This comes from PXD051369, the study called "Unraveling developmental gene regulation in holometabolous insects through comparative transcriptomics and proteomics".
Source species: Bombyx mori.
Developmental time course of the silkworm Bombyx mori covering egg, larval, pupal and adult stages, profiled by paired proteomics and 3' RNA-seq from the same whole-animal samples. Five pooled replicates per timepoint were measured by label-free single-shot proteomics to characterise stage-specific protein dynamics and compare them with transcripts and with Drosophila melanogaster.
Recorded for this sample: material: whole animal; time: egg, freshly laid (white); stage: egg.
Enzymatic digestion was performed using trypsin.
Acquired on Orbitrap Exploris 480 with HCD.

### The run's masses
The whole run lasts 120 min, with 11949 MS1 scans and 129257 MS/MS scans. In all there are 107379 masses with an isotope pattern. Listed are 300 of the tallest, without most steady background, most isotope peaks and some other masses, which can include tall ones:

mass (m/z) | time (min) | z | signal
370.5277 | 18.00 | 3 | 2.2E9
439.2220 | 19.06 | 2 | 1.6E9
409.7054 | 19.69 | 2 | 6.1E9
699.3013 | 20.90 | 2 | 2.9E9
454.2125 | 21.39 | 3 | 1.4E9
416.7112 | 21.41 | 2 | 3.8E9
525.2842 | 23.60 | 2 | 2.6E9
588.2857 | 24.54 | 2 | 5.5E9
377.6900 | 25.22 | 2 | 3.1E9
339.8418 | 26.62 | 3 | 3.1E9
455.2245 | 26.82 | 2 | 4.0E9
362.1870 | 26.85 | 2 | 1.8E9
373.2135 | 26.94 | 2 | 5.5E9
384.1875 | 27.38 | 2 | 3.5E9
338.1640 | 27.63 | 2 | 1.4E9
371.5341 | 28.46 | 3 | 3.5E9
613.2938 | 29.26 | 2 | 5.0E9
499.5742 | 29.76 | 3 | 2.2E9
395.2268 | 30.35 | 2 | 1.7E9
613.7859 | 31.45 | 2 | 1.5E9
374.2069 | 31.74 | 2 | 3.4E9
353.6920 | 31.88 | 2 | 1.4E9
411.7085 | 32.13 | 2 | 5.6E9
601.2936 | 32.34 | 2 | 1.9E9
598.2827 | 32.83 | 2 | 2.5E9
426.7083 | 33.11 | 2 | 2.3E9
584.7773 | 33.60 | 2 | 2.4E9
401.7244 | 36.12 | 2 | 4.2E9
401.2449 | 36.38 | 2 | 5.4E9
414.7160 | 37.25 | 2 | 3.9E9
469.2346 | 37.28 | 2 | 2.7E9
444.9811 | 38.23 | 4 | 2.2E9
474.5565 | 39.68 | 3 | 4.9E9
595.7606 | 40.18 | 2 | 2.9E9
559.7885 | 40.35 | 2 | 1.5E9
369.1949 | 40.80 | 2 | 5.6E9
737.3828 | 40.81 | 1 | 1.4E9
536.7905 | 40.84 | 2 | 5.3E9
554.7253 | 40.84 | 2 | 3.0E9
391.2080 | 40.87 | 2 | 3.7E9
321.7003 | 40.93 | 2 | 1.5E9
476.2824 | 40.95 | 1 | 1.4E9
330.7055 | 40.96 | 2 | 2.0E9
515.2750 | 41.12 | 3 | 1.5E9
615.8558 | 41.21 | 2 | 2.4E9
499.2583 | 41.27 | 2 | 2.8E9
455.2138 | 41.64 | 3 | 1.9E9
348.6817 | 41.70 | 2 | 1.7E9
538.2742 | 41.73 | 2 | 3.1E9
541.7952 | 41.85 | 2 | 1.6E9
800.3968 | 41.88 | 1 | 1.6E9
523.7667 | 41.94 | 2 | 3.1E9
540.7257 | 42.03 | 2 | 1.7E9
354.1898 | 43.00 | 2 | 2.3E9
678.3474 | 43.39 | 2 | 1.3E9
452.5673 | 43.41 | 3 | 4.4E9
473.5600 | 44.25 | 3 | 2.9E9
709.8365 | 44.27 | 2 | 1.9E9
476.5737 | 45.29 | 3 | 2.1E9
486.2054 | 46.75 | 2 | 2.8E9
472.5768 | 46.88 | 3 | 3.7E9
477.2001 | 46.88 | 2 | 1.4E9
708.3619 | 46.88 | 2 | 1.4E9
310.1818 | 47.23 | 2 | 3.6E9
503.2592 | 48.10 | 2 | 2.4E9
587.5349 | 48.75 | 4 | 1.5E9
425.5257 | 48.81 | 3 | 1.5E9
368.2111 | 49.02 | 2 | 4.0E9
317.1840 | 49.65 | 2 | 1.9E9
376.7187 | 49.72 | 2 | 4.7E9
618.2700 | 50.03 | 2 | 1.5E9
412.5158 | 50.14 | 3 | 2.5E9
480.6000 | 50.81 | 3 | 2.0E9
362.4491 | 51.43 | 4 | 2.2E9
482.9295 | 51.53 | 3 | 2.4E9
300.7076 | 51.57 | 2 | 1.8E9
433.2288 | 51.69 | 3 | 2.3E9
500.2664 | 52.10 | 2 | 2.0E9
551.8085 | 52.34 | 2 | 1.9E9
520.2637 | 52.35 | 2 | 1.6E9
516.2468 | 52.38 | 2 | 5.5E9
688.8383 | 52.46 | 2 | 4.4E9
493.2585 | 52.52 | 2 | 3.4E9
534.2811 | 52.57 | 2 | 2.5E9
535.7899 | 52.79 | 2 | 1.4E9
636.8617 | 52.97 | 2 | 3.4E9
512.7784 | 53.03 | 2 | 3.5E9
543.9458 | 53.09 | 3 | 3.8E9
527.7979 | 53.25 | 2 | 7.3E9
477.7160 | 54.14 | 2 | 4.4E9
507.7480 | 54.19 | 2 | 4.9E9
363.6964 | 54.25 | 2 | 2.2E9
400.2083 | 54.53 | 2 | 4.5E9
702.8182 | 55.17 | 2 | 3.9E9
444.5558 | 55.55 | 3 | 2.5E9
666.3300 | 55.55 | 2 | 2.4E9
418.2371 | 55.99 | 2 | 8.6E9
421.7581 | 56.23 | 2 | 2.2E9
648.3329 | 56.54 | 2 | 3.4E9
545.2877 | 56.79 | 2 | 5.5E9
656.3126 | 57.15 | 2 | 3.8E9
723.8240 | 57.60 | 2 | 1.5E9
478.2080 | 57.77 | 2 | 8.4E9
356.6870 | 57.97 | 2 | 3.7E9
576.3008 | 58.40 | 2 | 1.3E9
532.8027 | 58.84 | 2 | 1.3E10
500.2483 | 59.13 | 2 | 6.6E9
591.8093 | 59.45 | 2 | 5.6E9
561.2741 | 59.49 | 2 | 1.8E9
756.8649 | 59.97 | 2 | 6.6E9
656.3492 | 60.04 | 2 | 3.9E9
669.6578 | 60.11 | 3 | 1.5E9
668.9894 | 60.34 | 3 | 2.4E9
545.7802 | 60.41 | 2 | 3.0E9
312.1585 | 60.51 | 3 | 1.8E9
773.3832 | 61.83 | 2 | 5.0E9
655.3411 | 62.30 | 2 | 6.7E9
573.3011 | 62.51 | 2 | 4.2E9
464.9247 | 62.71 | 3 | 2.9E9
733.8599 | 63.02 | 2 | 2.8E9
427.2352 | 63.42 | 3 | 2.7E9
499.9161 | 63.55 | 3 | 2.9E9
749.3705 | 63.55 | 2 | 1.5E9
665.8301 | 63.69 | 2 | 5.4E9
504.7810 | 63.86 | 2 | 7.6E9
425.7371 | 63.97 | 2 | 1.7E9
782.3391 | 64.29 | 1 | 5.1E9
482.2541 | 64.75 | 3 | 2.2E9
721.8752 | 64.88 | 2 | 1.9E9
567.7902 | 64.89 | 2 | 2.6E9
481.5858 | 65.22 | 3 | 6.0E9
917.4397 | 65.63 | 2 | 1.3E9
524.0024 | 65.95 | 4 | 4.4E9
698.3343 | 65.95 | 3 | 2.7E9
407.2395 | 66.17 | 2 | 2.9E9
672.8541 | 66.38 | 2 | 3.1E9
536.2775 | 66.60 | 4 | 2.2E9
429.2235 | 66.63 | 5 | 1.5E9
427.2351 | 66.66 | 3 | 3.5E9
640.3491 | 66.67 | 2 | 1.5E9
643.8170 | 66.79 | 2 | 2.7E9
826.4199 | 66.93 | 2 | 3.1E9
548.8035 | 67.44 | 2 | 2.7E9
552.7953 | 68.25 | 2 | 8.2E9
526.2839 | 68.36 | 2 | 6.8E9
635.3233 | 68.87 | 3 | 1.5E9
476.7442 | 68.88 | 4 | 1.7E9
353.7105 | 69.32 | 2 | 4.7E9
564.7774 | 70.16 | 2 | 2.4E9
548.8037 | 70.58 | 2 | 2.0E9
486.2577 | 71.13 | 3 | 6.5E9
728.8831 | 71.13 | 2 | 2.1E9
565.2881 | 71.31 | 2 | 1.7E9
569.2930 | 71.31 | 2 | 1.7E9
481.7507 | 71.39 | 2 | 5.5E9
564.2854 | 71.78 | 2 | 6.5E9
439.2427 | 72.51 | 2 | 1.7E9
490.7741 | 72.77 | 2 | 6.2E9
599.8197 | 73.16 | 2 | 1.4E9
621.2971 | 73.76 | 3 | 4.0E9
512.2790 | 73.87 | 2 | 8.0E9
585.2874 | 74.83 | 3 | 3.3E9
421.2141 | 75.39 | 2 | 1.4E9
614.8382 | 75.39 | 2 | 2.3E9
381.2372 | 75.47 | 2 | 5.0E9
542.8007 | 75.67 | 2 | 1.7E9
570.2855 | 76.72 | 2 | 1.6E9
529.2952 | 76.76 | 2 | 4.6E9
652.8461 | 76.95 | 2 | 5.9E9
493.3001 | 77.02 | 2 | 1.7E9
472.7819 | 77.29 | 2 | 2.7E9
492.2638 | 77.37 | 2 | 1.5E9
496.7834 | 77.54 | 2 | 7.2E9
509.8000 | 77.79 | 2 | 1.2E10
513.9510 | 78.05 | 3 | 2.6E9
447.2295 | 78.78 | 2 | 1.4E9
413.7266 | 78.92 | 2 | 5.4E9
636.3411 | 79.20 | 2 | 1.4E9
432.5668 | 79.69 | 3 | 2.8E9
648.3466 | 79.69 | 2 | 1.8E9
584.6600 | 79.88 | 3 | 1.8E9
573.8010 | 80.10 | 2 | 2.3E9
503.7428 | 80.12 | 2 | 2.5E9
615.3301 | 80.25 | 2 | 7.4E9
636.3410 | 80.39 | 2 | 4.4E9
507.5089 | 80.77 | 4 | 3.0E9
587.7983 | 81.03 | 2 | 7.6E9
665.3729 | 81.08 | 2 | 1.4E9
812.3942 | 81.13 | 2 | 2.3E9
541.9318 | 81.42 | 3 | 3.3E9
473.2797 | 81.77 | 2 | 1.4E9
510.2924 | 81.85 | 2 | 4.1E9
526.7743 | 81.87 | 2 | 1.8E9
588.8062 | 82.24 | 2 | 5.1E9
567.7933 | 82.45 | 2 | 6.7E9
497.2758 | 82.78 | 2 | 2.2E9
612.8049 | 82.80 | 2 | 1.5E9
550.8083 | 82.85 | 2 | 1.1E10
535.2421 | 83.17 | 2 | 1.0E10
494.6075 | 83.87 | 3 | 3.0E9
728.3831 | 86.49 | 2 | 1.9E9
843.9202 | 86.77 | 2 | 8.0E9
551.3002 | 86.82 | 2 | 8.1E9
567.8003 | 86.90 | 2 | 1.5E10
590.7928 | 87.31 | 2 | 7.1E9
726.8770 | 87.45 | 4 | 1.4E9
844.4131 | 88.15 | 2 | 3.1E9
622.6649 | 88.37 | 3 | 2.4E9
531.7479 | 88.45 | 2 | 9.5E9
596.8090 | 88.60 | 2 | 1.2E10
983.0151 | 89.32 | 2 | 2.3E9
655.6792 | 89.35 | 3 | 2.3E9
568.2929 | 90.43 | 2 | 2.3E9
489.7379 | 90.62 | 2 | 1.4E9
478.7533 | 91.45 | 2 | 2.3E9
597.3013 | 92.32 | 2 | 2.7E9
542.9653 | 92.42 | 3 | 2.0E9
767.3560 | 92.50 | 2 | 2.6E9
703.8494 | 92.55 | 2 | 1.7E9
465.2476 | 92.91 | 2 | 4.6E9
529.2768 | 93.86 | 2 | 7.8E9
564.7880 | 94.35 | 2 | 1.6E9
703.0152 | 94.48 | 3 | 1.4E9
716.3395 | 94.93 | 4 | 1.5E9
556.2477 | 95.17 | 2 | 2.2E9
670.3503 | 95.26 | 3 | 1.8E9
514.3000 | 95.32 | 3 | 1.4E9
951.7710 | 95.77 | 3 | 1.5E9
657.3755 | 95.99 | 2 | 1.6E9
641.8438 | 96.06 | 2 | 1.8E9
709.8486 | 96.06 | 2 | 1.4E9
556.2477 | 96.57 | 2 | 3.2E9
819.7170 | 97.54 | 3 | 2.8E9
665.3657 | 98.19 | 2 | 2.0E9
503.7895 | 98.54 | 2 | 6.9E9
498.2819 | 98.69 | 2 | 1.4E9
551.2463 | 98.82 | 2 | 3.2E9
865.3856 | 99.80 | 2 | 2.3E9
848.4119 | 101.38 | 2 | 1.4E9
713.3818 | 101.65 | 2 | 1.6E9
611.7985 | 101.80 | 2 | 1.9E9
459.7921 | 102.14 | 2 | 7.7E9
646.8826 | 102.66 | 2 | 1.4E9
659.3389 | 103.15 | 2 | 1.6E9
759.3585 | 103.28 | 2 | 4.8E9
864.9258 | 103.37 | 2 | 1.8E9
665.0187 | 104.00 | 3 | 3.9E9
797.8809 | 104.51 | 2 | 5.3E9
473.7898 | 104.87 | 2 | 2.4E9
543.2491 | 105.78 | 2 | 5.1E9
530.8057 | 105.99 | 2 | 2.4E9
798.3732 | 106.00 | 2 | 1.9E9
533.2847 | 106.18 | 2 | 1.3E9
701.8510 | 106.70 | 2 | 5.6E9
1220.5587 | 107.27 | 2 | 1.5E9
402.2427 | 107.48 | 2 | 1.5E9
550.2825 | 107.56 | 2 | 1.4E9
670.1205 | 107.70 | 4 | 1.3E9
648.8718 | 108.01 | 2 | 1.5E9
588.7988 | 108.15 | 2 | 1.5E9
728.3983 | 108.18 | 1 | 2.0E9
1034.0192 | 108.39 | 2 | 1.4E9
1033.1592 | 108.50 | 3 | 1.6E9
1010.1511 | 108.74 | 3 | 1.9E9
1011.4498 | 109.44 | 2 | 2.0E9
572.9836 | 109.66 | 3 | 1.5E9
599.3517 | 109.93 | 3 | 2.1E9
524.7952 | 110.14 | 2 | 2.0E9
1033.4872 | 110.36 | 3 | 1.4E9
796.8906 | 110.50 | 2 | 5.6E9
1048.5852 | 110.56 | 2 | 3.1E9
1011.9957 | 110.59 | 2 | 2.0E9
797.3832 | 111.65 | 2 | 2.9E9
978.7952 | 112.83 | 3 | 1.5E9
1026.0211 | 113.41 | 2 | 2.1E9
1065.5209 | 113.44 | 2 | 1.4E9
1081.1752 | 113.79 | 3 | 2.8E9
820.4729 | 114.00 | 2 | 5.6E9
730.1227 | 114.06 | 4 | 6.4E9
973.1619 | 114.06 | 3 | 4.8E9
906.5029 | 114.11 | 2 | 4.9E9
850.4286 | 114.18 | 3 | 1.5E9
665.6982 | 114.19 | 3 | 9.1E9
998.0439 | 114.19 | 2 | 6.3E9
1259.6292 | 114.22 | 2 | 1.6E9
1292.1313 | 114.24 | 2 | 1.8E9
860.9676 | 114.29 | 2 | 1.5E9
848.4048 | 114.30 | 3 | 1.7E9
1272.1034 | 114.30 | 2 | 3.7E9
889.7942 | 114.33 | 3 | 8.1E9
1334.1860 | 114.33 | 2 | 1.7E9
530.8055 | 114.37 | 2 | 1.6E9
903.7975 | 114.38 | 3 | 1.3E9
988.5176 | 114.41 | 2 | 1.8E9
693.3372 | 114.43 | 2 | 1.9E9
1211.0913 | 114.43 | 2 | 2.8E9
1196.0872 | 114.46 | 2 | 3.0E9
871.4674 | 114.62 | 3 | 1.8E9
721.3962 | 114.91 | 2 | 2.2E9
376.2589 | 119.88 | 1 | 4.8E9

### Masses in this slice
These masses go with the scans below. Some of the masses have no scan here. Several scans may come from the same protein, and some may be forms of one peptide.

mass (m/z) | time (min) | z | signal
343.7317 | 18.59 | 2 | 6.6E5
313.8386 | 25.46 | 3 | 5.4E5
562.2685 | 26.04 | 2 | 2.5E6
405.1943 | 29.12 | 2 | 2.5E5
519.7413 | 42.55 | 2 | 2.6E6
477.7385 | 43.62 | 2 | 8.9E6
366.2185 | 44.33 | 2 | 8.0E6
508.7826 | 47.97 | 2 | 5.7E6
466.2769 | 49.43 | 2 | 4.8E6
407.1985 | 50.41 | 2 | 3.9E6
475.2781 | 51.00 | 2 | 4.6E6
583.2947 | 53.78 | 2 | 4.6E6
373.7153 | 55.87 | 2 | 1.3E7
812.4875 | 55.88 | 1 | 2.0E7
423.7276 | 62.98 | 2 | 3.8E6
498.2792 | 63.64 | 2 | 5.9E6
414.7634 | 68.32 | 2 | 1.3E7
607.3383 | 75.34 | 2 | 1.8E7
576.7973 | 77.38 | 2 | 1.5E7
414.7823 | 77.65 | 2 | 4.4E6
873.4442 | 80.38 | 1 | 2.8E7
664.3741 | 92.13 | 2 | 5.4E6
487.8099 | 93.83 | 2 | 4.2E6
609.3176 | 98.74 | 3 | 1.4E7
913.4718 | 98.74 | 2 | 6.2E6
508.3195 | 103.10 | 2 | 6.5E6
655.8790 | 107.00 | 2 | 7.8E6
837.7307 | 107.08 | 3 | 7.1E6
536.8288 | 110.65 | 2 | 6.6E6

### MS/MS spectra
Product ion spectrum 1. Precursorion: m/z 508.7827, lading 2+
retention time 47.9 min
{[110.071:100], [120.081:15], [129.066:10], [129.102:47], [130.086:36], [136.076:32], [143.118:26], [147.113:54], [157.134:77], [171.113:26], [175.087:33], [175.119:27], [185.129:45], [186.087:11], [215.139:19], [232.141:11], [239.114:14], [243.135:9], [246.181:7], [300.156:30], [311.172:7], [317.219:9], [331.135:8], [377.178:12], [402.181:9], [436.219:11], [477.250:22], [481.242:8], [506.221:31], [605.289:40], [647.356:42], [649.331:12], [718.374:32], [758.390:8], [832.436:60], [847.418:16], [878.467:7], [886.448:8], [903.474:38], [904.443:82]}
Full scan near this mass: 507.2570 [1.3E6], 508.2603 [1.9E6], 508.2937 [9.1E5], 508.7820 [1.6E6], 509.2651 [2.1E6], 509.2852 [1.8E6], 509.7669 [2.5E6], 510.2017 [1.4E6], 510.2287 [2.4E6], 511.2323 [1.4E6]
Matches:
1. LAGQGLC[Carbamidomethyl]AVK (0.99)
Annotation: 157.134 -> a2; 832.436 -> y8; 147.113 -> y1; 129.102 -> y1-H2O; 185.129 -> b2; 647.356 -> y6; 903.474 -> y9; 130.086 -> y1-NH3; 477.250 -> y4; 317.219 -> y3; 402.181 -> GLC[Carbamidomethyl]A internal; 886.448 -> y9-NH3; 758.390 -> y7-NH3; 246.181 -> y2

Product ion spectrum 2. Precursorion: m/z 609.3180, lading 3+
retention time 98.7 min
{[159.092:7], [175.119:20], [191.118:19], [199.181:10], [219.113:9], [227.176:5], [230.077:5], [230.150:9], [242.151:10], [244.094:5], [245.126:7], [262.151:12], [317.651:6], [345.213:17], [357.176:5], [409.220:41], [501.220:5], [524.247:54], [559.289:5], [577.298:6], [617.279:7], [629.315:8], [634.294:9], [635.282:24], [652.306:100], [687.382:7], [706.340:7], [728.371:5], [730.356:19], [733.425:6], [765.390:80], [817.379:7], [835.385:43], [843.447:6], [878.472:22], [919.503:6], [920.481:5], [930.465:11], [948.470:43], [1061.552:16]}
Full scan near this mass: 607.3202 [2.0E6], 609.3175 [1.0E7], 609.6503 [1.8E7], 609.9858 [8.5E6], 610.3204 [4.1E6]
Matches:
1. AFTKEEELLLQDFSR (0.99)
Annotation: 652.306 -> y5; 765.390 -> y6; 524.247 -> y4; 835.385 -> b7; 948.470 -> b8; 409.220 -> y3; 635.282 -> y5-NH3; 878.472 -> y7; 175.119 -> y1; 191.118 -> a2; 1061.552 -> b9; 262.151 -> y2; 930.465 -> b8-H2O; 199.181 -> LL-CO internal; 242.151 -> LQ internal; 634.294 -> y5-H2O; 230.150 -> TK internal; 219.113 -> b2; 706.340 -> b6; 817.379 -> b7-H2O; 245.126 -> y2-NH3; 317.651 -> y5-H2O^2+; 577.298 -> b5; 357.176 -> LQD internal; 501.220 -> EEEL internal; 244.094 -> QD internal; 227.176 -> LL internal; 559.289 -> b5-H2O

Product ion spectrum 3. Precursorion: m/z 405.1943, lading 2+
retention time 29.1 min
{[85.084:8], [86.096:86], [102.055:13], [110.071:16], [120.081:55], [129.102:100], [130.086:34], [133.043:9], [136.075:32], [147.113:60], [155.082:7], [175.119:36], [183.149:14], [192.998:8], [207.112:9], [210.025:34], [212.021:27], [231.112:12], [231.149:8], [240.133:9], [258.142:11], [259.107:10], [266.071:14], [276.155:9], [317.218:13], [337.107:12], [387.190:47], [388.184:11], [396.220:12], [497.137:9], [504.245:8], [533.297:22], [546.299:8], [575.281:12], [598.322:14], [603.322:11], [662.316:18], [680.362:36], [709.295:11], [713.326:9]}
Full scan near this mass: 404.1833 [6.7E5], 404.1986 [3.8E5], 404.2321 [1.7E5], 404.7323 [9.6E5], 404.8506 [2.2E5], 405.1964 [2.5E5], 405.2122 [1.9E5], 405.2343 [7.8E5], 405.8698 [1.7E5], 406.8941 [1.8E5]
Matches:
1. FSAEEAR (0.98)
Annotation: 120.081 -> F immonium; 175.119 -> y1; 662.316 -> y6; 102.055 -> E immonium; 575.281 -> y5; 207.112 -> a2; 504.245 -> y4

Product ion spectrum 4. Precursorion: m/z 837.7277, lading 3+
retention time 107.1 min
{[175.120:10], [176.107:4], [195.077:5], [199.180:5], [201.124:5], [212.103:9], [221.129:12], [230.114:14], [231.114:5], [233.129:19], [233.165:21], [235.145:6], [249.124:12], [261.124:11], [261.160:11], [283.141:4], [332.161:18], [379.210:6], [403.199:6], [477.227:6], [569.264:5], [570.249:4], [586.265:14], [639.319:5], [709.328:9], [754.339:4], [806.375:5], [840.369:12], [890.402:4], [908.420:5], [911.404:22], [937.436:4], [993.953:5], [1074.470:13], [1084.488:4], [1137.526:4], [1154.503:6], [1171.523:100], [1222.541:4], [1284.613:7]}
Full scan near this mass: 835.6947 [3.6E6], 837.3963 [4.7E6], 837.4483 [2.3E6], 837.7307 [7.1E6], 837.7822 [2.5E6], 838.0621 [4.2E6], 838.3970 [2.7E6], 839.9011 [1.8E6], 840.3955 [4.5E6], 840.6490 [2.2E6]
Matches:
1. FTTAFADTAQTAIPYAMNSEFGR picked at isotope +1 (0.99)
Annotation: 1171.523 -> y10; 911.404 -> y8; 233.129 -> PY-CO internal; 332.161 -> b3-H2O; 586.265 -> y10^2+; 230.114 -> QT internal; 1074.470 -> y9; 249.124 -> b2; 221.129 -> a2; 840.369 -> y7; 261.124 -> PY internal; 175.120 -> y1; 709.328 -> y6; 212.103 -> QT-H2O internal; 1284.613 -> y11; 403.199 -> b4-H2O; 379.210 -> y3; 1154.503 -> y10-NH3; 231.114 -> b2-H2O; 908.420 -> b9-H2O; 639.319 -> b6; 1137.526 -> b11-H2O; 754.339 -> b7

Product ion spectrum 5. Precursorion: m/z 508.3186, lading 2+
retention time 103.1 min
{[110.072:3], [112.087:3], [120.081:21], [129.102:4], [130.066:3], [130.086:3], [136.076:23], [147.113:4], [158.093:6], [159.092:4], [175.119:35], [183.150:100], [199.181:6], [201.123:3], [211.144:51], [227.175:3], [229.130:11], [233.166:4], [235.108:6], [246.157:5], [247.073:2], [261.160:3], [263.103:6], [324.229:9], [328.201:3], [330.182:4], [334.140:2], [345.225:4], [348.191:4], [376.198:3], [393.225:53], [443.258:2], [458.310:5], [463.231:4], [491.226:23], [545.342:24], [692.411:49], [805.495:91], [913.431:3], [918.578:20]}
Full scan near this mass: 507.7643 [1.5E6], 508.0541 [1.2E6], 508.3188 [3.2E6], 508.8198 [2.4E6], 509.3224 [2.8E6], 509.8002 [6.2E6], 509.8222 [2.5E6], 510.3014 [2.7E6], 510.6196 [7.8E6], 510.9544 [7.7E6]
Matches:
1. PILFSIVAR (0.99)
Annotation: 183.150 -> a2; 805.495 -> y7; 211.144 -> b2; 692.411 -> y6; 175.119 -> y1; 545.342 -> y5; 120.081 -> F immonium; 918.578 -> y8; 229.130 -> y2-NH3; 324.229 -> b3; 158.093 -> y1-NH3; 199.181 -> IL-CO internal; 235.108 -> FS internal; 458.310 -> y4; 246.157 -> y2; 348.191 -> LFS internal; 233.166 -> LF-CO internal; 345.225 -> y3; 330.182 -> LFS-H2O internal; 328.201 -> y3-NH3; 201.123 -> SI internal; 227.175 -> IL internal; 112.087 -> R-NH3 immonium; 261.160 -> LF internal

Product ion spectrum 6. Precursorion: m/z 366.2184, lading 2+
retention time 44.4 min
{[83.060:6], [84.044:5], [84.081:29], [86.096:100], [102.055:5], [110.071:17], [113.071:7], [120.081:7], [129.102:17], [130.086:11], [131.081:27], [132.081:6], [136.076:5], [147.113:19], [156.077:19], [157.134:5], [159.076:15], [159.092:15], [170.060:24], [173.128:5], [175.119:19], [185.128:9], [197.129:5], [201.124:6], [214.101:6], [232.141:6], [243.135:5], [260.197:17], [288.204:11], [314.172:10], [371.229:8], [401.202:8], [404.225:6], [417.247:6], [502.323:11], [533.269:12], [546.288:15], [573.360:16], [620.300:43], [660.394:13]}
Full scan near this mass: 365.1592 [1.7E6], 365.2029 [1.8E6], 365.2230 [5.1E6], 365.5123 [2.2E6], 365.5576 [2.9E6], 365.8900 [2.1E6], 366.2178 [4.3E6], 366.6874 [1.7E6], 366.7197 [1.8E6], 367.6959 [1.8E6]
Matches:
1. ASALEIK (0.99)
Annotation: 86.096 -> L/I immonium; 84.081 -> K-NH3 immonium; 131.081 -> a2; 147.113 -> y1; 260.197 -> y2; 129.102 -> y1-H2O; 573.360 -> y5; 159.076 -> b2; 660.394 -> y6; 502.323 -> y4; 130.086 -> y1-NH3; 314.172 -> ALE internal; 185.128 -> AL internal; 371.229 -> y3-H2O; 401.202 -> SALE internal; 243.135 -> LE internal; 102.055 -> E immonium; 157.134 -> AL-CO internal; 84.044 -> E-H2O immonium

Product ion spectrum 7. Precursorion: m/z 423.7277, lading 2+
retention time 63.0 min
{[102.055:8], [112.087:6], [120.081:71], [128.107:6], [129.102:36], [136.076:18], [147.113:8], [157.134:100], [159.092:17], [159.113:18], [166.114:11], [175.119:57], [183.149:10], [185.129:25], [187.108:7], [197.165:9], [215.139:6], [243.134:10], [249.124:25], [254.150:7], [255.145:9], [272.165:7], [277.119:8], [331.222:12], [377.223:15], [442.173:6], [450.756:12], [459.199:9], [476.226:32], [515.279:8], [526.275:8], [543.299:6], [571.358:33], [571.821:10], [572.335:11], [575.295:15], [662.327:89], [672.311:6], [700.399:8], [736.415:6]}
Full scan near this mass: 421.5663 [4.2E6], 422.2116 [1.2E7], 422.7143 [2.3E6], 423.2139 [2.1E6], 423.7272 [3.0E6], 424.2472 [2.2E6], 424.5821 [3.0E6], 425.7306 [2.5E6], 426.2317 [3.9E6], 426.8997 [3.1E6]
Matches:
1. ALSVWDR (0.99)
Annotation: 157.134 -> a2; 662.327 -> y5; 175.119 -> y1; 476.226 -> y3; 185.129 -> b2; 159.113 -> SV-CO internal; 159.092 -> W immonium; 575.295 -> y4; 459.199 -> y3-NH3; 187.108 -> SV internal; 254.150 -> b3-H2O; 112.087 -> R-NH3 immonium

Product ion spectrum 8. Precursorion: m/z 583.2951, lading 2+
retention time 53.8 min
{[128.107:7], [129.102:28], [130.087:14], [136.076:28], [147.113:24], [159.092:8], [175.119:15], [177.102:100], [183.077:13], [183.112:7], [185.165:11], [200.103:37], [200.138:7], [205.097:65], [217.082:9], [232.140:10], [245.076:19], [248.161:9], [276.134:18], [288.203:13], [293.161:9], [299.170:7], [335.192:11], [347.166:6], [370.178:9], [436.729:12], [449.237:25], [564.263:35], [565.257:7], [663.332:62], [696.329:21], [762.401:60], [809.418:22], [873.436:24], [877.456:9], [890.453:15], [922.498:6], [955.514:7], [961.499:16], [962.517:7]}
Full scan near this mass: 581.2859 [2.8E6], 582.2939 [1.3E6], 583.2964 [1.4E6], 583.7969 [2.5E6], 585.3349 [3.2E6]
Matches:
1. GFAQVVDNSTK (0.99)
Annotation: 177.102 -> a2; 205.097 -> b2; 663.332 -> y6; 762.401 -> y7; 200.103 -> AQ internal; 564.263 -> y5; 129.102 -> y1-H2O; 449.237 -> y4; 873.436 -> y8-NH3; 147.113 -> y1; 276.134 -> b3; 961.499 -> y9; 890.453 -> y8; 130.087 -> y1-NH3; 436.729 -> y8-H2O^2+; 335.192 -> y3; 248.161 -> y2; 299.170 -> AQV internal

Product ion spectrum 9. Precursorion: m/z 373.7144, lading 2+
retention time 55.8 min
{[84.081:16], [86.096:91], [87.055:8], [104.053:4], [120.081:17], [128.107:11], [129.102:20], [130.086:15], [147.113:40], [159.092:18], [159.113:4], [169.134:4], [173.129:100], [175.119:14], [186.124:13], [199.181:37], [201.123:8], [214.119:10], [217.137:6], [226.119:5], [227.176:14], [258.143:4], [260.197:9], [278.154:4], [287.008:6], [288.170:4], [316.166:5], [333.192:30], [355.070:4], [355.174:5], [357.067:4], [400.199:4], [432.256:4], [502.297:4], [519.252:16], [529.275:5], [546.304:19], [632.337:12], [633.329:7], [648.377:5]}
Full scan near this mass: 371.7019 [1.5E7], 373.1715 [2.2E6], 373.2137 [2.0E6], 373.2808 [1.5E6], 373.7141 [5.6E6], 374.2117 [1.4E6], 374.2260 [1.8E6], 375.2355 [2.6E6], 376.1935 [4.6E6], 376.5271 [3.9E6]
Matches:
1. LSGGERK (0.60)
2. anything else (0.40)
Annotation: 173.129 -> a2; 86.096 -> L/I immonium; 147.113 -> y1; 129.102 -> y1-H2O; 546.304 -> y5; 84.081 -> K-NH3 immonium; 130.086 -> y1-NH3; 201.123 -> b2; 633.329 -> y6; 529.275 -> y5-NH3; 432.256 -> y3; 258.143 -> b3

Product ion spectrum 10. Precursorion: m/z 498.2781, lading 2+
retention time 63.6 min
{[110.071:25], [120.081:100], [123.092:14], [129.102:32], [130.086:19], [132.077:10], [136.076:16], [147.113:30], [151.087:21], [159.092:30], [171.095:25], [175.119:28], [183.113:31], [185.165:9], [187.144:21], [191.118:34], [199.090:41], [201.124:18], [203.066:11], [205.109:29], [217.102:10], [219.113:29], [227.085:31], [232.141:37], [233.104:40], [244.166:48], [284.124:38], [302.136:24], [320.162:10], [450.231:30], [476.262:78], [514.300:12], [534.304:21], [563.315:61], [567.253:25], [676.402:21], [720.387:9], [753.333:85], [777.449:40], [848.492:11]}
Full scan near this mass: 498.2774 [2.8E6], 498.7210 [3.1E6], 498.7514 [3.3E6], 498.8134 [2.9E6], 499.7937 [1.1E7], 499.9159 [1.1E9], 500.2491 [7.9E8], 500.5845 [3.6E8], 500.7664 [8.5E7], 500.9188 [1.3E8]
Matches:
1. FATIISSTR (0.99)
Annotation: 120.081 -> F immonium; 563.315 -> y5; 777.449 -> y7; 191.118 -> a2; 450.231 -> y4; 219.113 -> b2; 175.119 -> y1; 676.402 -> y6; 848.492 -> y8; 217.102 -> y4-NH3^2+; 320.162 -> b3; 720.387 -> b7

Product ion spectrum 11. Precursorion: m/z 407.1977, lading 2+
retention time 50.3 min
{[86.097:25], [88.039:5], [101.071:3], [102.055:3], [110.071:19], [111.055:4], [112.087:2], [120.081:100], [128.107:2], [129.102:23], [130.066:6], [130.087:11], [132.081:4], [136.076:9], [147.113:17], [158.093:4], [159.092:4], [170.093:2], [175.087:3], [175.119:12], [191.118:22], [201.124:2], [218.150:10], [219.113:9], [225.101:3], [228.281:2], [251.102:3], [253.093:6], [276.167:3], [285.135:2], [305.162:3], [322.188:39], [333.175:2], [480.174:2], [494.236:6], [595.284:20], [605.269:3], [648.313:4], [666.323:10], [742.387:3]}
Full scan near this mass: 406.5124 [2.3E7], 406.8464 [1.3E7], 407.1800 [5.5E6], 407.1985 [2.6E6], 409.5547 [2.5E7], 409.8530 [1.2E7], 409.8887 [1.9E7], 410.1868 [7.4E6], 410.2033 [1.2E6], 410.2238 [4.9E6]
Matches:
1. FATGDFR (0.99)
Annotation: 120.081 -> F immonium; 322.188 -> y2; 191.118 -> a2; 595.284 -> y5; 175.119 -> y1; 666.323 -> y6; 219.113 -> b2; 494.236 -> y4; 88.039 -> D immonium; 648.313 -> y6-H2O; 158.093 -> y1-NH3; 305.162 -> y2-NH3; 112.087 -> R-NH3 immonium

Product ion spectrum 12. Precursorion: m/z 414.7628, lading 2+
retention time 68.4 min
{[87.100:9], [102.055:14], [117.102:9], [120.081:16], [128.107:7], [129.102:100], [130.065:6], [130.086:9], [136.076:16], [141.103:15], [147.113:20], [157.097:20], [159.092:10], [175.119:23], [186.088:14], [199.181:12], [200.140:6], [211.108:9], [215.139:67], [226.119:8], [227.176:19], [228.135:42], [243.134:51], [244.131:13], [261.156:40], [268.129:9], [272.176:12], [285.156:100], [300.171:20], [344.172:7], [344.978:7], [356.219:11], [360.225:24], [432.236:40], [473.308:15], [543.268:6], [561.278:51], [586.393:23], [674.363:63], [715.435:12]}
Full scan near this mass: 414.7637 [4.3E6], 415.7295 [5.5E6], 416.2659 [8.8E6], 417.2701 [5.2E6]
Matches:
1. LELLVNK (0.95)
Annotation: 129.102 -> y1-H2O; 215.139 -> a2; 243.134 -> b2; 261.156 -> y2; 360.225 -> y3; 586.393 -> y5; 147.113 -> y1; 473.308 -> y4; 102.055 -> E immonium; 244.131 -> y2-NH3; 715.435 -> y6; 356.219 -> b3; 130.086 -> y1-NH3

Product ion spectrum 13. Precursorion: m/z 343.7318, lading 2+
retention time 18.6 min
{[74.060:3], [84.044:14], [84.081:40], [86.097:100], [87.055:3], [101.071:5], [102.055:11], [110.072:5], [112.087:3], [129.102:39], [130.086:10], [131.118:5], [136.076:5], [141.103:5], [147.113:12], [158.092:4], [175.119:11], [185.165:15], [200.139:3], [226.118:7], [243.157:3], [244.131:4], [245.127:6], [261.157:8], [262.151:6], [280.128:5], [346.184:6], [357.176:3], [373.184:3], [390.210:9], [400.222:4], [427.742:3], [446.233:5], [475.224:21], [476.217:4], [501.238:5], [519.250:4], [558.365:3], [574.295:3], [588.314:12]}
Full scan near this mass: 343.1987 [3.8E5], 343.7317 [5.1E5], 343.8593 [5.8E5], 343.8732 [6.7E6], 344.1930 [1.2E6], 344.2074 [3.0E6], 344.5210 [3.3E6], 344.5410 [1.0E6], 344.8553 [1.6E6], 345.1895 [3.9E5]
Matches: unidentified

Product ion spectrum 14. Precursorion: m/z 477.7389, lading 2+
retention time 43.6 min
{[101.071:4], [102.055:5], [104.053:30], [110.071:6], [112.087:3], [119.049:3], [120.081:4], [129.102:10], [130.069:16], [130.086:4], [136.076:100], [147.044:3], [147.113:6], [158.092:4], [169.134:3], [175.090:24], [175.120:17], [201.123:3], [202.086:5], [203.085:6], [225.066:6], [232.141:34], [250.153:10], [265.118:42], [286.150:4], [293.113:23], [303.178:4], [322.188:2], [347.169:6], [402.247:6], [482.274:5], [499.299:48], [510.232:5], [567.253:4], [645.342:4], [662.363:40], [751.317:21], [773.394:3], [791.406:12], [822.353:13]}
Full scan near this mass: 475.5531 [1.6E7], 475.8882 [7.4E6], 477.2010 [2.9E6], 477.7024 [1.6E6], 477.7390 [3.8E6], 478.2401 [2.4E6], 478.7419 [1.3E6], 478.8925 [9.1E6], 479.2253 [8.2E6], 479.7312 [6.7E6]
Matches:
1. YEYPVQR (0.98)
Annotation: 136.076 -> Y immonium; 499.299 -> y4; 265.118 -> a2; 662.363 -> y5; 293.113 -> b2; 175.120 -> y1; 791.406 -> y6; 250.153 -> y4^2+; 402.247 -> y3; 482.274 -> y4-NH3; 102.055 -> E immonium; 303.178 -> y2; 286.150 -> y2-NH3; 158.092 -> y1-NH3; 645.342 -> y5-NH3; 101.071 -> Q immonium; 773.394 -> y6-H2O; 112.087 -> R-NH3 immonium

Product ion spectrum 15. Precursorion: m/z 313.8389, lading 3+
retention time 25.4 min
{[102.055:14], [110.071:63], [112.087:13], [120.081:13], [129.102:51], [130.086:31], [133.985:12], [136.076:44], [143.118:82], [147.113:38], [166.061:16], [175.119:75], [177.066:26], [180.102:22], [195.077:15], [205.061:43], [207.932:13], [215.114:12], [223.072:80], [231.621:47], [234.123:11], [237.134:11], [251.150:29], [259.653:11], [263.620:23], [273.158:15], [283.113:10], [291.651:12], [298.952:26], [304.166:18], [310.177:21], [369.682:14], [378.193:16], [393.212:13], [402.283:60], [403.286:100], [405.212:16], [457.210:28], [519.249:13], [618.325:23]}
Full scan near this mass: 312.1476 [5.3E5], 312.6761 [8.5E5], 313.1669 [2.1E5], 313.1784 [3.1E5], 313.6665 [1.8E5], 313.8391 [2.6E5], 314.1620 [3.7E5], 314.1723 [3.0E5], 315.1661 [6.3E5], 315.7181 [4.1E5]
Matches:
1. ALHVNTER (0.99)
Annotation: 175.119 -> y1; 110.071 -> H immonium; 618.325 -> y5; 304.166 -> y2; 378.193 -> y6^2+; 405.212 -> y3; 102.055 -> E immonium; 369.682 -> y6-NH3^2+; 112.087 -> R-NH3 immonium; 519.249 -> y4

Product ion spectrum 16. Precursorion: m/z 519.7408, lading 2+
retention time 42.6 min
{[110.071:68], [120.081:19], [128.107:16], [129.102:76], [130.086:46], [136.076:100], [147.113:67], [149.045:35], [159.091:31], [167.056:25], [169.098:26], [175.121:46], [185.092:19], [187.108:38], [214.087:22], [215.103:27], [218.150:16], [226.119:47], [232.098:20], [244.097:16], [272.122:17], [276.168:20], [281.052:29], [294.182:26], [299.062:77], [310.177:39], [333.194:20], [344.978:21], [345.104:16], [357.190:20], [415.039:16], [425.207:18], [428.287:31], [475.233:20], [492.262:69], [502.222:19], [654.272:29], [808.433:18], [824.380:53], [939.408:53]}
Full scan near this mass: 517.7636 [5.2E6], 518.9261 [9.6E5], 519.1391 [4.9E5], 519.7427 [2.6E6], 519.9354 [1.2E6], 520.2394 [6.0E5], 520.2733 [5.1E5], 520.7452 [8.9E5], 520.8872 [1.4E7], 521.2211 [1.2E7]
Matches:
1. VDGLNDDYK (0.99)
Annotation: 136.076 -> Y immonium; 129.102 -> y1-H2O; 147.113 -> y1; 824.380 -> y7; 939.408 -> y8; 130.086 -> y1-NH3; 310.177 -> y2; 187.108 -> a2; 654.272 -> y5; 215.103 -> b2; 425.207 -> y3; 272.122 -> b3; 345.104 -> NDD internal

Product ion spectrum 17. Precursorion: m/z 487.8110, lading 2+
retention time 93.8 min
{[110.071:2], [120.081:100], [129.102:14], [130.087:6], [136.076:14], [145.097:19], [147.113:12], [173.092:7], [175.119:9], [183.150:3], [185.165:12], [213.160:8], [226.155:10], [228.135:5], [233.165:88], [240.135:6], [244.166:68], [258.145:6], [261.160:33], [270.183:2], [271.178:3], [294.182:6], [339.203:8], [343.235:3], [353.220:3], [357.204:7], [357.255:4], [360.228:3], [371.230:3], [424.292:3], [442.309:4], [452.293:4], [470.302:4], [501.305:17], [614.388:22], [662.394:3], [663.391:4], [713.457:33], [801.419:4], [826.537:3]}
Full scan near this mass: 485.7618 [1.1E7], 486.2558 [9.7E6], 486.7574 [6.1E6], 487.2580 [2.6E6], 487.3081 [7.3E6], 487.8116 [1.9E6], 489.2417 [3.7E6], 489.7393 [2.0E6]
Matches:
1. FIVLGSLPK picked at isotope +1 (0.99)
Annotation: 120.081 -> F immonium; 233.165 -> a2; 244.166 -> y2; 261.160 -> b2; 713.457 -> y7; 614.388 -> y6; 501.305 -> y5; 129.102 -> y1-H2O; 147.113 -> y1; 185.165 -> IV-CO internal; 226.155 -> y2-H2O; 213.160 -> IV internal; 130.087 -> y1-NH3; 240.135 -> LGS-H2O internal; 258.145 -> LGS internal; 360.228 -> b3; 371.230 -> LGSL internal; 826.537 -> y8; 270.183 -> VLG internal

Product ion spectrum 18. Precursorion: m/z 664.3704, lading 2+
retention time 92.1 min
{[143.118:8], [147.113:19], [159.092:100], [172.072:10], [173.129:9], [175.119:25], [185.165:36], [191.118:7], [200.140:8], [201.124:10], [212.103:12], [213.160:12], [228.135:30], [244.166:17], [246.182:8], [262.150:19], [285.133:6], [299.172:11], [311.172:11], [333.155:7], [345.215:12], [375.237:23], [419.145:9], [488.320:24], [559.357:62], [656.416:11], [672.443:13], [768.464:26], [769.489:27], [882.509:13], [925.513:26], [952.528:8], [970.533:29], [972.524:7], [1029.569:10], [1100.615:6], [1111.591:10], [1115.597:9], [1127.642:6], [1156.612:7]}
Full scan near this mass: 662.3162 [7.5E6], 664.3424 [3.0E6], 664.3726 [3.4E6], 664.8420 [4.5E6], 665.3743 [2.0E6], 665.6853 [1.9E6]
Matches:
1. GGIAFNPNVLTPK (0.99)
Annotation: 228.135 -> b3; 768.464 -> y7; 147.113 -> y1; 244.166 -> y2; 882.509 -> y8; 345.215 -> y3; 299.172 -> b4; 311.172 -> PNV internal; 1029.569 -> y9; 200.140 -> a3; 333.155 -> AFN internal; 1100.615 -> y10

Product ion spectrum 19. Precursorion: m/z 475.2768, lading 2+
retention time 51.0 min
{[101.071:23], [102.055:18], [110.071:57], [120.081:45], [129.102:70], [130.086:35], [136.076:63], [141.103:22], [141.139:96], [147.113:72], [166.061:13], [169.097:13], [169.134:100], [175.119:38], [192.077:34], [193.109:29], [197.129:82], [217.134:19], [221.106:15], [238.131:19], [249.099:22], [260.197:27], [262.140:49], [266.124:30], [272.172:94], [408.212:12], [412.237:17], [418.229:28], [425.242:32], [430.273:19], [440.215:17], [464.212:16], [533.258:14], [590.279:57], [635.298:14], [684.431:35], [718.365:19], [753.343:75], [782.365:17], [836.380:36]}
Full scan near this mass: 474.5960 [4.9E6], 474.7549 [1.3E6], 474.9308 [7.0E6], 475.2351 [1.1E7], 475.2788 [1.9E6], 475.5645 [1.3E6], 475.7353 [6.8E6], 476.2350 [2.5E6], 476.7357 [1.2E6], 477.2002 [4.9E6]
Matches: no peptide assigned

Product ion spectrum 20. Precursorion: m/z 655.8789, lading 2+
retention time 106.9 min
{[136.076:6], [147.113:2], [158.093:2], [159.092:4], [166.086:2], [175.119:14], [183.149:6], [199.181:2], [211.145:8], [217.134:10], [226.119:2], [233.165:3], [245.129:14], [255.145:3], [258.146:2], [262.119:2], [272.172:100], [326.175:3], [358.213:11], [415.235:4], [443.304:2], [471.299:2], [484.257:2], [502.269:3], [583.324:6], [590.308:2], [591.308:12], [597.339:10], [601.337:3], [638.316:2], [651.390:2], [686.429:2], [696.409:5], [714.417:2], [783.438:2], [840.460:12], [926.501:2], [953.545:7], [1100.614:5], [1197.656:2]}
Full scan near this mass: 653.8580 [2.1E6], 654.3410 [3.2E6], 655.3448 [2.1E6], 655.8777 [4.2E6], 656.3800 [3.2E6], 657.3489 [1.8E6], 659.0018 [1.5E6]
Matches:
1. IPFLGSVPIDPR (0.99)
Annotation: 272.172 -> y2; 245.129 -> PF internal; 175.119 -> y1; 840.460 -> y8; 358.213 -> b3; 597.339 -> y5; 217.134 -> PF-CO internal; 211.145 -> b2; 953.545 -> y9; 183.149 -> a2; 1100.614 -> y10; 696.409 -> y6; 415.235 -> PFLG internal; 326.175 -> PID internal; 255.145 -> y2-NH3; 601.337 -> PFLGSV internal; 502.269 -> PFLGS internal; 783.438 -> y7; 714.417 -> b7; 686.429 -> a7; 258.146 -> LGS internal; 471.299 -> b4; 443.304 -> a4; 158.093 -> y1-NH3; 1197.656 -> y11

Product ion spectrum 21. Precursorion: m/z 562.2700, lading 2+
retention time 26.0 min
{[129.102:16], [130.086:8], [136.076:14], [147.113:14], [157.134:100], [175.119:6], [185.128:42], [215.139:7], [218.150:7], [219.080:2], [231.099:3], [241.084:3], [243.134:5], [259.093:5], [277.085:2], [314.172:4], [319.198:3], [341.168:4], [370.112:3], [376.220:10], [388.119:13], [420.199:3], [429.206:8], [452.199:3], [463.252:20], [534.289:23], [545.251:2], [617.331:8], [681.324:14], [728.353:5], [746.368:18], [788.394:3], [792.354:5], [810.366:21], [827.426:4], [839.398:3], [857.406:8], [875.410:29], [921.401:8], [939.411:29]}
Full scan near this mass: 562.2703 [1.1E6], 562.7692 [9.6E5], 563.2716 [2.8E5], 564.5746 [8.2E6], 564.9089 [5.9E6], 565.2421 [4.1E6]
Matches:
1. ALEEM[Oxidation]ASGTAK (0.99)
Annotation: 157.134 -> a2; 185.128 -> b2; 875.410 -> y9-CH4SO; 939.411 -> y9; 534.289 -> y6; 810.366 -> y8; 463.252 -> y5; 746.368 -> y8-CH4SO; 129.102 -> y1-H2O; 681.324 -> y7; 147.113 -> y1; 376.220 -> y4; 921.401 -> y9-H2O; 617.331 -> y7-CH4SO; 130.086 -> y1-NH3; 215.139 -> LE-CO internal; 218.150 -> y2; 243.134 -> LE internal; 792.354 -> y8-H2O; 259.093 -> EE internal; 341.168 -> y7^2+; 314.172 -> b3; 319.198 -> y3; 231.099 -> EE-CO internal; 241.084 -> EE-H2O internal; 277.085 -> EM[Oxidation] internal; 219.080 -> M[Oxidation]A internal

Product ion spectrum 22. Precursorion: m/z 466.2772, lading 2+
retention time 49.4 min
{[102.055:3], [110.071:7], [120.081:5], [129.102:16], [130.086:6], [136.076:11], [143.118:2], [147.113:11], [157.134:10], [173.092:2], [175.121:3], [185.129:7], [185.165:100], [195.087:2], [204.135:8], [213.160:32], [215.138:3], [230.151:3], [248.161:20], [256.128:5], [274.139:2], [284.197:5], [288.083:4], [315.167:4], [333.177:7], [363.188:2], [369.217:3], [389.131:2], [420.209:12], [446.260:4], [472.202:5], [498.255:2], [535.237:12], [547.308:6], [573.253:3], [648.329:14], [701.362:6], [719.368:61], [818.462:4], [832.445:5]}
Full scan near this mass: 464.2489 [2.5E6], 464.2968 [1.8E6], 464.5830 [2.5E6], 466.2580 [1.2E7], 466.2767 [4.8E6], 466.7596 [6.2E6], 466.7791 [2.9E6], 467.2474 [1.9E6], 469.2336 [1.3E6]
Matches:
1. LVATTLEGK (0.99)
Annotation: 185.165 -> a2; 213.160 -> b2; 129.102 -> y1-H2O; 147.113 -> y1; 204.135 -> y2; 333.177 -> y3; 130.086 -> y1-NH3; 547.308 -> y5; 256.128 -> ATT-H2O internal; 284.197 -> b3; 818.462 -> y8; 315.167 -> y3-H2O; 446.260 -> y4; 215.138 -> TL internal; 102.055 -> E immonium; 274.139 -> ATT internal; 173.092 -> AT internal
Probable co-eluting peptide: VIALDGDTK/2 at m/z 466.26, with 248.161 -> y2; 363.188 -> y3; 420.209 -> y4; 535.237 -> y5; 832.445 -> y8

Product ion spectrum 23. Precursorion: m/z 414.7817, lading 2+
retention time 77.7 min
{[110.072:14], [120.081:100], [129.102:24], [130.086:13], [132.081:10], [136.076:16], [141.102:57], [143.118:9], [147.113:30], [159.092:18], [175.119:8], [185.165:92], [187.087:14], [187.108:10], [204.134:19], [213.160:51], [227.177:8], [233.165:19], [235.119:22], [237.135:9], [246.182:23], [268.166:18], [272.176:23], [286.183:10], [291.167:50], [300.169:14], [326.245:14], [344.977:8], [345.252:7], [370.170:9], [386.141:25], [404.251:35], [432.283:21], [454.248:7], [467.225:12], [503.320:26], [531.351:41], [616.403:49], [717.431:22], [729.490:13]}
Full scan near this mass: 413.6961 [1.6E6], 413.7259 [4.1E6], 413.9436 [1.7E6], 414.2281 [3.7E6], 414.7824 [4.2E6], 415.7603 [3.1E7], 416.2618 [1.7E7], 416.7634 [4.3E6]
Matches:
1. VLLVLSGK (0.99)
Annotation: 185.165 -> a2; 213.160 -> b2; 291.167 -> y3; 616.403 -> y6; 404.251 -> y4; 147.113 -> y1; 503.320 -> y5; 129.102 -> y1-H2O; 204.134 -> y2; 326.245 -> b3; 729.490 -> y7; 130.086 -> y1-NH3; 187.108 -> y2-NH3; 227.177 -> LL internal
Probable co-eluting peptide: LWVSVVK/2 at m/z 415.76, with 246.182 -> y2; 300.169 -> b2; 345.252 -> y3; 432.283 -> y4; 531.351 -> y5; 717.431 -> y6

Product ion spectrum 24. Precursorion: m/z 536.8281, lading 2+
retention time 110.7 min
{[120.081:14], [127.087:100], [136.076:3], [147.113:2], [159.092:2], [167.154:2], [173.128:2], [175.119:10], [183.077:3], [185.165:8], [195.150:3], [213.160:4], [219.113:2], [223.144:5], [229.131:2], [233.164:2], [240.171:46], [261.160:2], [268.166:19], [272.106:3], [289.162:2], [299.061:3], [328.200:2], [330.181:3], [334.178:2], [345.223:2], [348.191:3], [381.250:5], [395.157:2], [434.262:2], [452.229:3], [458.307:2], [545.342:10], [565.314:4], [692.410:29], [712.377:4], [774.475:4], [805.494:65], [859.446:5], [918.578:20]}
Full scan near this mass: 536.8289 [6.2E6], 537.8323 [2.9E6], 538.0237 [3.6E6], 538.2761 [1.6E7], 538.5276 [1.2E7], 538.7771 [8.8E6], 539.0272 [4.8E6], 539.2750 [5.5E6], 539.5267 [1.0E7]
Against scan 5, this peptide measures about 57.02 Da heavier. The peaks in common include scan 5's y1, y3, y4, y5, y6, y7 and y8. Moved by the same mass: that scan's b2 to 268.166, b3 to 381.250.
Matches:
1. [Carbamidomethyl]-PILFSIVAR (0.85)
2. anything else (0.15)
Annotation: 127.087 -> a1; 805.494 -> y7; 240.171 -> a2; 692.410 -> y6; 918.578 -> y8; 268.166 -> b2; 120.081 -> F immonium; 545.342 -> y5; 175.119 -> y1; 185.165 -> IV-CO internal; 381.250 -> b3; 213.160 -> IV internal; 348.191 -> LFS internal; 330.181 -> LFS-H2O internal; 345.223 -> y3; 458.307 -> y4; 261.160 -> LF internal; 233.164 -> LF-CO internal; 328.200 -> y3-NH3; 229.131 -> y2-NH3

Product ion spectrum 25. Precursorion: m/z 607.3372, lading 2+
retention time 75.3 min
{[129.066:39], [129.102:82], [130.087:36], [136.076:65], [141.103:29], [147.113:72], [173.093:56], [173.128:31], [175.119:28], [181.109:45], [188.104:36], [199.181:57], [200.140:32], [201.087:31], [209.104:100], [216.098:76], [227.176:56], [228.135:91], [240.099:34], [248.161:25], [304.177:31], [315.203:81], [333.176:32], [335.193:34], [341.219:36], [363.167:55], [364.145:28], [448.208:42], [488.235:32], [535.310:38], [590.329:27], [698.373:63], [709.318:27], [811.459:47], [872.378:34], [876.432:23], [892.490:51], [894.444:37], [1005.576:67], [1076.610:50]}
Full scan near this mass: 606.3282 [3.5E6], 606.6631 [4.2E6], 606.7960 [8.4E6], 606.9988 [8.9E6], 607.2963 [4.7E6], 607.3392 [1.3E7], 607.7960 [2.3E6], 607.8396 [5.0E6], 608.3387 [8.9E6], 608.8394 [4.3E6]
Matches:
1. HAITQVFELR (0.90)
Annotation: 209.104 -> b2; 1005.576 -> y8; 892.490 -> y7; 1076.610 -> y9; 181.109 -> a2; 304.177 -> b3-H2O; 175.119 -> y1

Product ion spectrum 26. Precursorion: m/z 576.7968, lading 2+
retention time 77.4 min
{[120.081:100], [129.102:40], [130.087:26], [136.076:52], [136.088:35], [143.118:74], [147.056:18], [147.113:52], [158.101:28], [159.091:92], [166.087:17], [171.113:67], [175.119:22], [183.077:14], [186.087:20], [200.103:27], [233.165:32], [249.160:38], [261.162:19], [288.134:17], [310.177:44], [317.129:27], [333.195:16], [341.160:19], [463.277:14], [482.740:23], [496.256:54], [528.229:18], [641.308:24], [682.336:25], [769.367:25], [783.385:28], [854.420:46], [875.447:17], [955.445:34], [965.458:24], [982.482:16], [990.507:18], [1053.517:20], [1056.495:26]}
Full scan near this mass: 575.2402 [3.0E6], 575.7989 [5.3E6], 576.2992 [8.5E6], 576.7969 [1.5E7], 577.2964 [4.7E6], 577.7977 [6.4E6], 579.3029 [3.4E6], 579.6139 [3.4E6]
Matches:
1. VAQATWWYK (0.99)
Annotation: 159.091 -> W immonium; 143.118 -> a2; 171.113 -> b2; 496.256 -> y3; 136.076 -> Y immonium; 147.113 -> y1; 854.420 -> y6; 310.177 -> y2; 129.102 -> y1-H2O; 783.385 -> y5; 200.103 -> AQ internal; 130.087 -> y1-NH3; 682.336 -> y4; 965.458 -> y7-NH3; 482.740 -> y7-H2O^2+; 1053.517 -> y8; 288.134 -> TW internal; 982.482 -> y7

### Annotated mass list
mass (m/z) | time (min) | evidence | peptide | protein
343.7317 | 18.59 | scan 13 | unknown | -
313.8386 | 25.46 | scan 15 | ALHVNTER | Pre-mRNA-processing-splicing factor 8 (A0A8R2QZM6)
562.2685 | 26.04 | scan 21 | ALEEM[Oxidation]ASGTAK | ATP synthase F(0) complex subunit e, mitochondrial (Q1HQ06)
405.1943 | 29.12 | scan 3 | FSAEEAR | Pre-mRNA-processing-splicing factor 8 (A0A8R2QZM6)
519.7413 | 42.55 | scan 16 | VDGLNDDYK | RGPC
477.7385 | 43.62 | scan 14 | YEYPVQR | WD repeat-containing protein 92 (A0A8R2AJV3)
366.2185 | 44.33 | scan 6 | ASALEIK | ATP synthase F(0) complex subunit e, mitochondrial (Q1HQ06)
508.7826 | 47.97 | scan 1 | LAGQGLC[Carbamidomethyl]AVK | Cytosolic Fe-S cluster assembly factor NUBP2 homolog (A0A8R1WP51)
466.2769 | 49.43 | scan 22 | LVATTLEGK | WD repeat-containing protein 92 (A0A8R2AJV3)
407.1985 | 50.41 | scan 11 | FATGDFR | WD repeat-containing protein 92 (A0A8R2AJV3)
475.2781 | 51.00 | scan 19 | unknown | -
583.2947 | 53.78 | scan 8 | GFAQVVDNSTK | WD repeat-containing protein 92 (A0A8R2AJV3)
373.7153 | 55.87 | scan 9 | LSGGERK (uncertain) | ABC transporter domain-containing protein (A0A8R2QVD6), if the peptide is right
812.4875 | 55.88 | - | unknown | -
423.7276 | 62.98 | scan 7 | ALSVWDR | Uncharacterized protein (A0A8R2M2X7)
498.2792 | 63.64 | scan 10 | FATIISSTR | Matrin-type domain-containing protein (A0A8R1WJT4)
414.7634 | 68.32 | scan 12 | LELLVNK | Synaptobrevin (Q157R9)
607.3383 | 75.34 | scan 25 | HAITQVFELR | RGPC
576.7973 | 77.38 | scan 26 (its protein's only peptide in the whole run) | VAQATWWYK | Sulfatase-modifying factor enzyme-like domain-containing protein (A0A8R1WKC9) (rests on one peptide)
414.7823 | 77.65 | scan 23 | VLLVLSGK | Cytosolic Fe-S cluster assembly factor NUBP2 homolog (A0A8R1WP51)
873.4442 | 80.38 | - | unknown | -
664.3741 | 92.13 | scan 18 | GGIAFNPNVLTPK | Uncharacterized protein (A0A8R2M2X7)
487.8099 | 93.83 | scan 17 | FIVLGSLPK picked at isotope +1 | WD repeat-containing protein 92 (A0A8R2AJV3)
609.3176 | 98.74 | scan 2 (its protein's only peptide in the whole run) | AFTKEEELLLQDFSR | Translocon-associated protein subunit gamma (Q2F5K1) (rests on one peptide)
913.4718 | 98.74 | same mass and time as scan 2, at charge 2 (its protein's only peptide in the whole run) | AFTKEEELLLQDFSR | Translocon-associated protein subunit gamma (Q2F5K1) (rests on one peptide)
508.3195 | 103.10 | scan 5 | PILFSIVAR | Synaptobrevin (Q157R9)
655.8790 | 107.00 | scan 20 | IPFLGSVPIDPR | Cytosolic Fe-S cluster assembly factor NUBP2 homolog (A0A8R1WP51)
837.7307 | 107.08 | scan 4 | FTTAFADTAQTAIPYAMNSEFGR picked at isotope +1 | Synaptobrevin (Q157R9)
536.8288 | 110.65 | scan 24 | [Carbamidomethyl]-PILFSIVAR | Synaptobrevin (Q157R9)

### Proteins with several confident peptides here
- Scans 1, 20 and 23: 3 peptides of Cytosolic Fe-S cluster assembly factor NUBP2 homolog (A0A8R1WP51). These scans cover residues 8-15, 212-223 and 227-236 of its 262 residues.
- Scans 3 and 15: 2 peptides of Pre-mRNA-processing-splicing factor 8 (A0A8R2QZM6). These scans cover residues 1128-1134 and 1969-1976 of its 2364 residues.
- Scans 4, 5, 12 and 24: 3 peptides of Synaptobrevin (733071, Q157R9). These scans cover residues 2-10, 86-108 and 152-158 of its 217 residues.
- Scans 6 and 21: 2 peptides of ATP synthase F(0) complex subunit e, mitochondrial (778517, Q1HQ06). These scans cover residues 67-84 of its 85 residues.
- Scans 7 and 18: 2 peptides of Uncharacterized protein (A0A8R2M2X7). These scans cover residues 228-247 of its 541 residues.
- Scans 8, 11, 14, 17 and 22: 5 peptides of WD repeat-containing protein 92 (101742869, A0A8R2AJV3). These scans cover residues 33-41, 83-89, 226-234, 248-258 and 289-295 of its 357 residues.
- Scans 16 and 25: 2 peptides of Ras-related GTP-binding protein (RGPC, D3JSV8). These scans cover residues 158-166 and 339-348 of its 387 residues.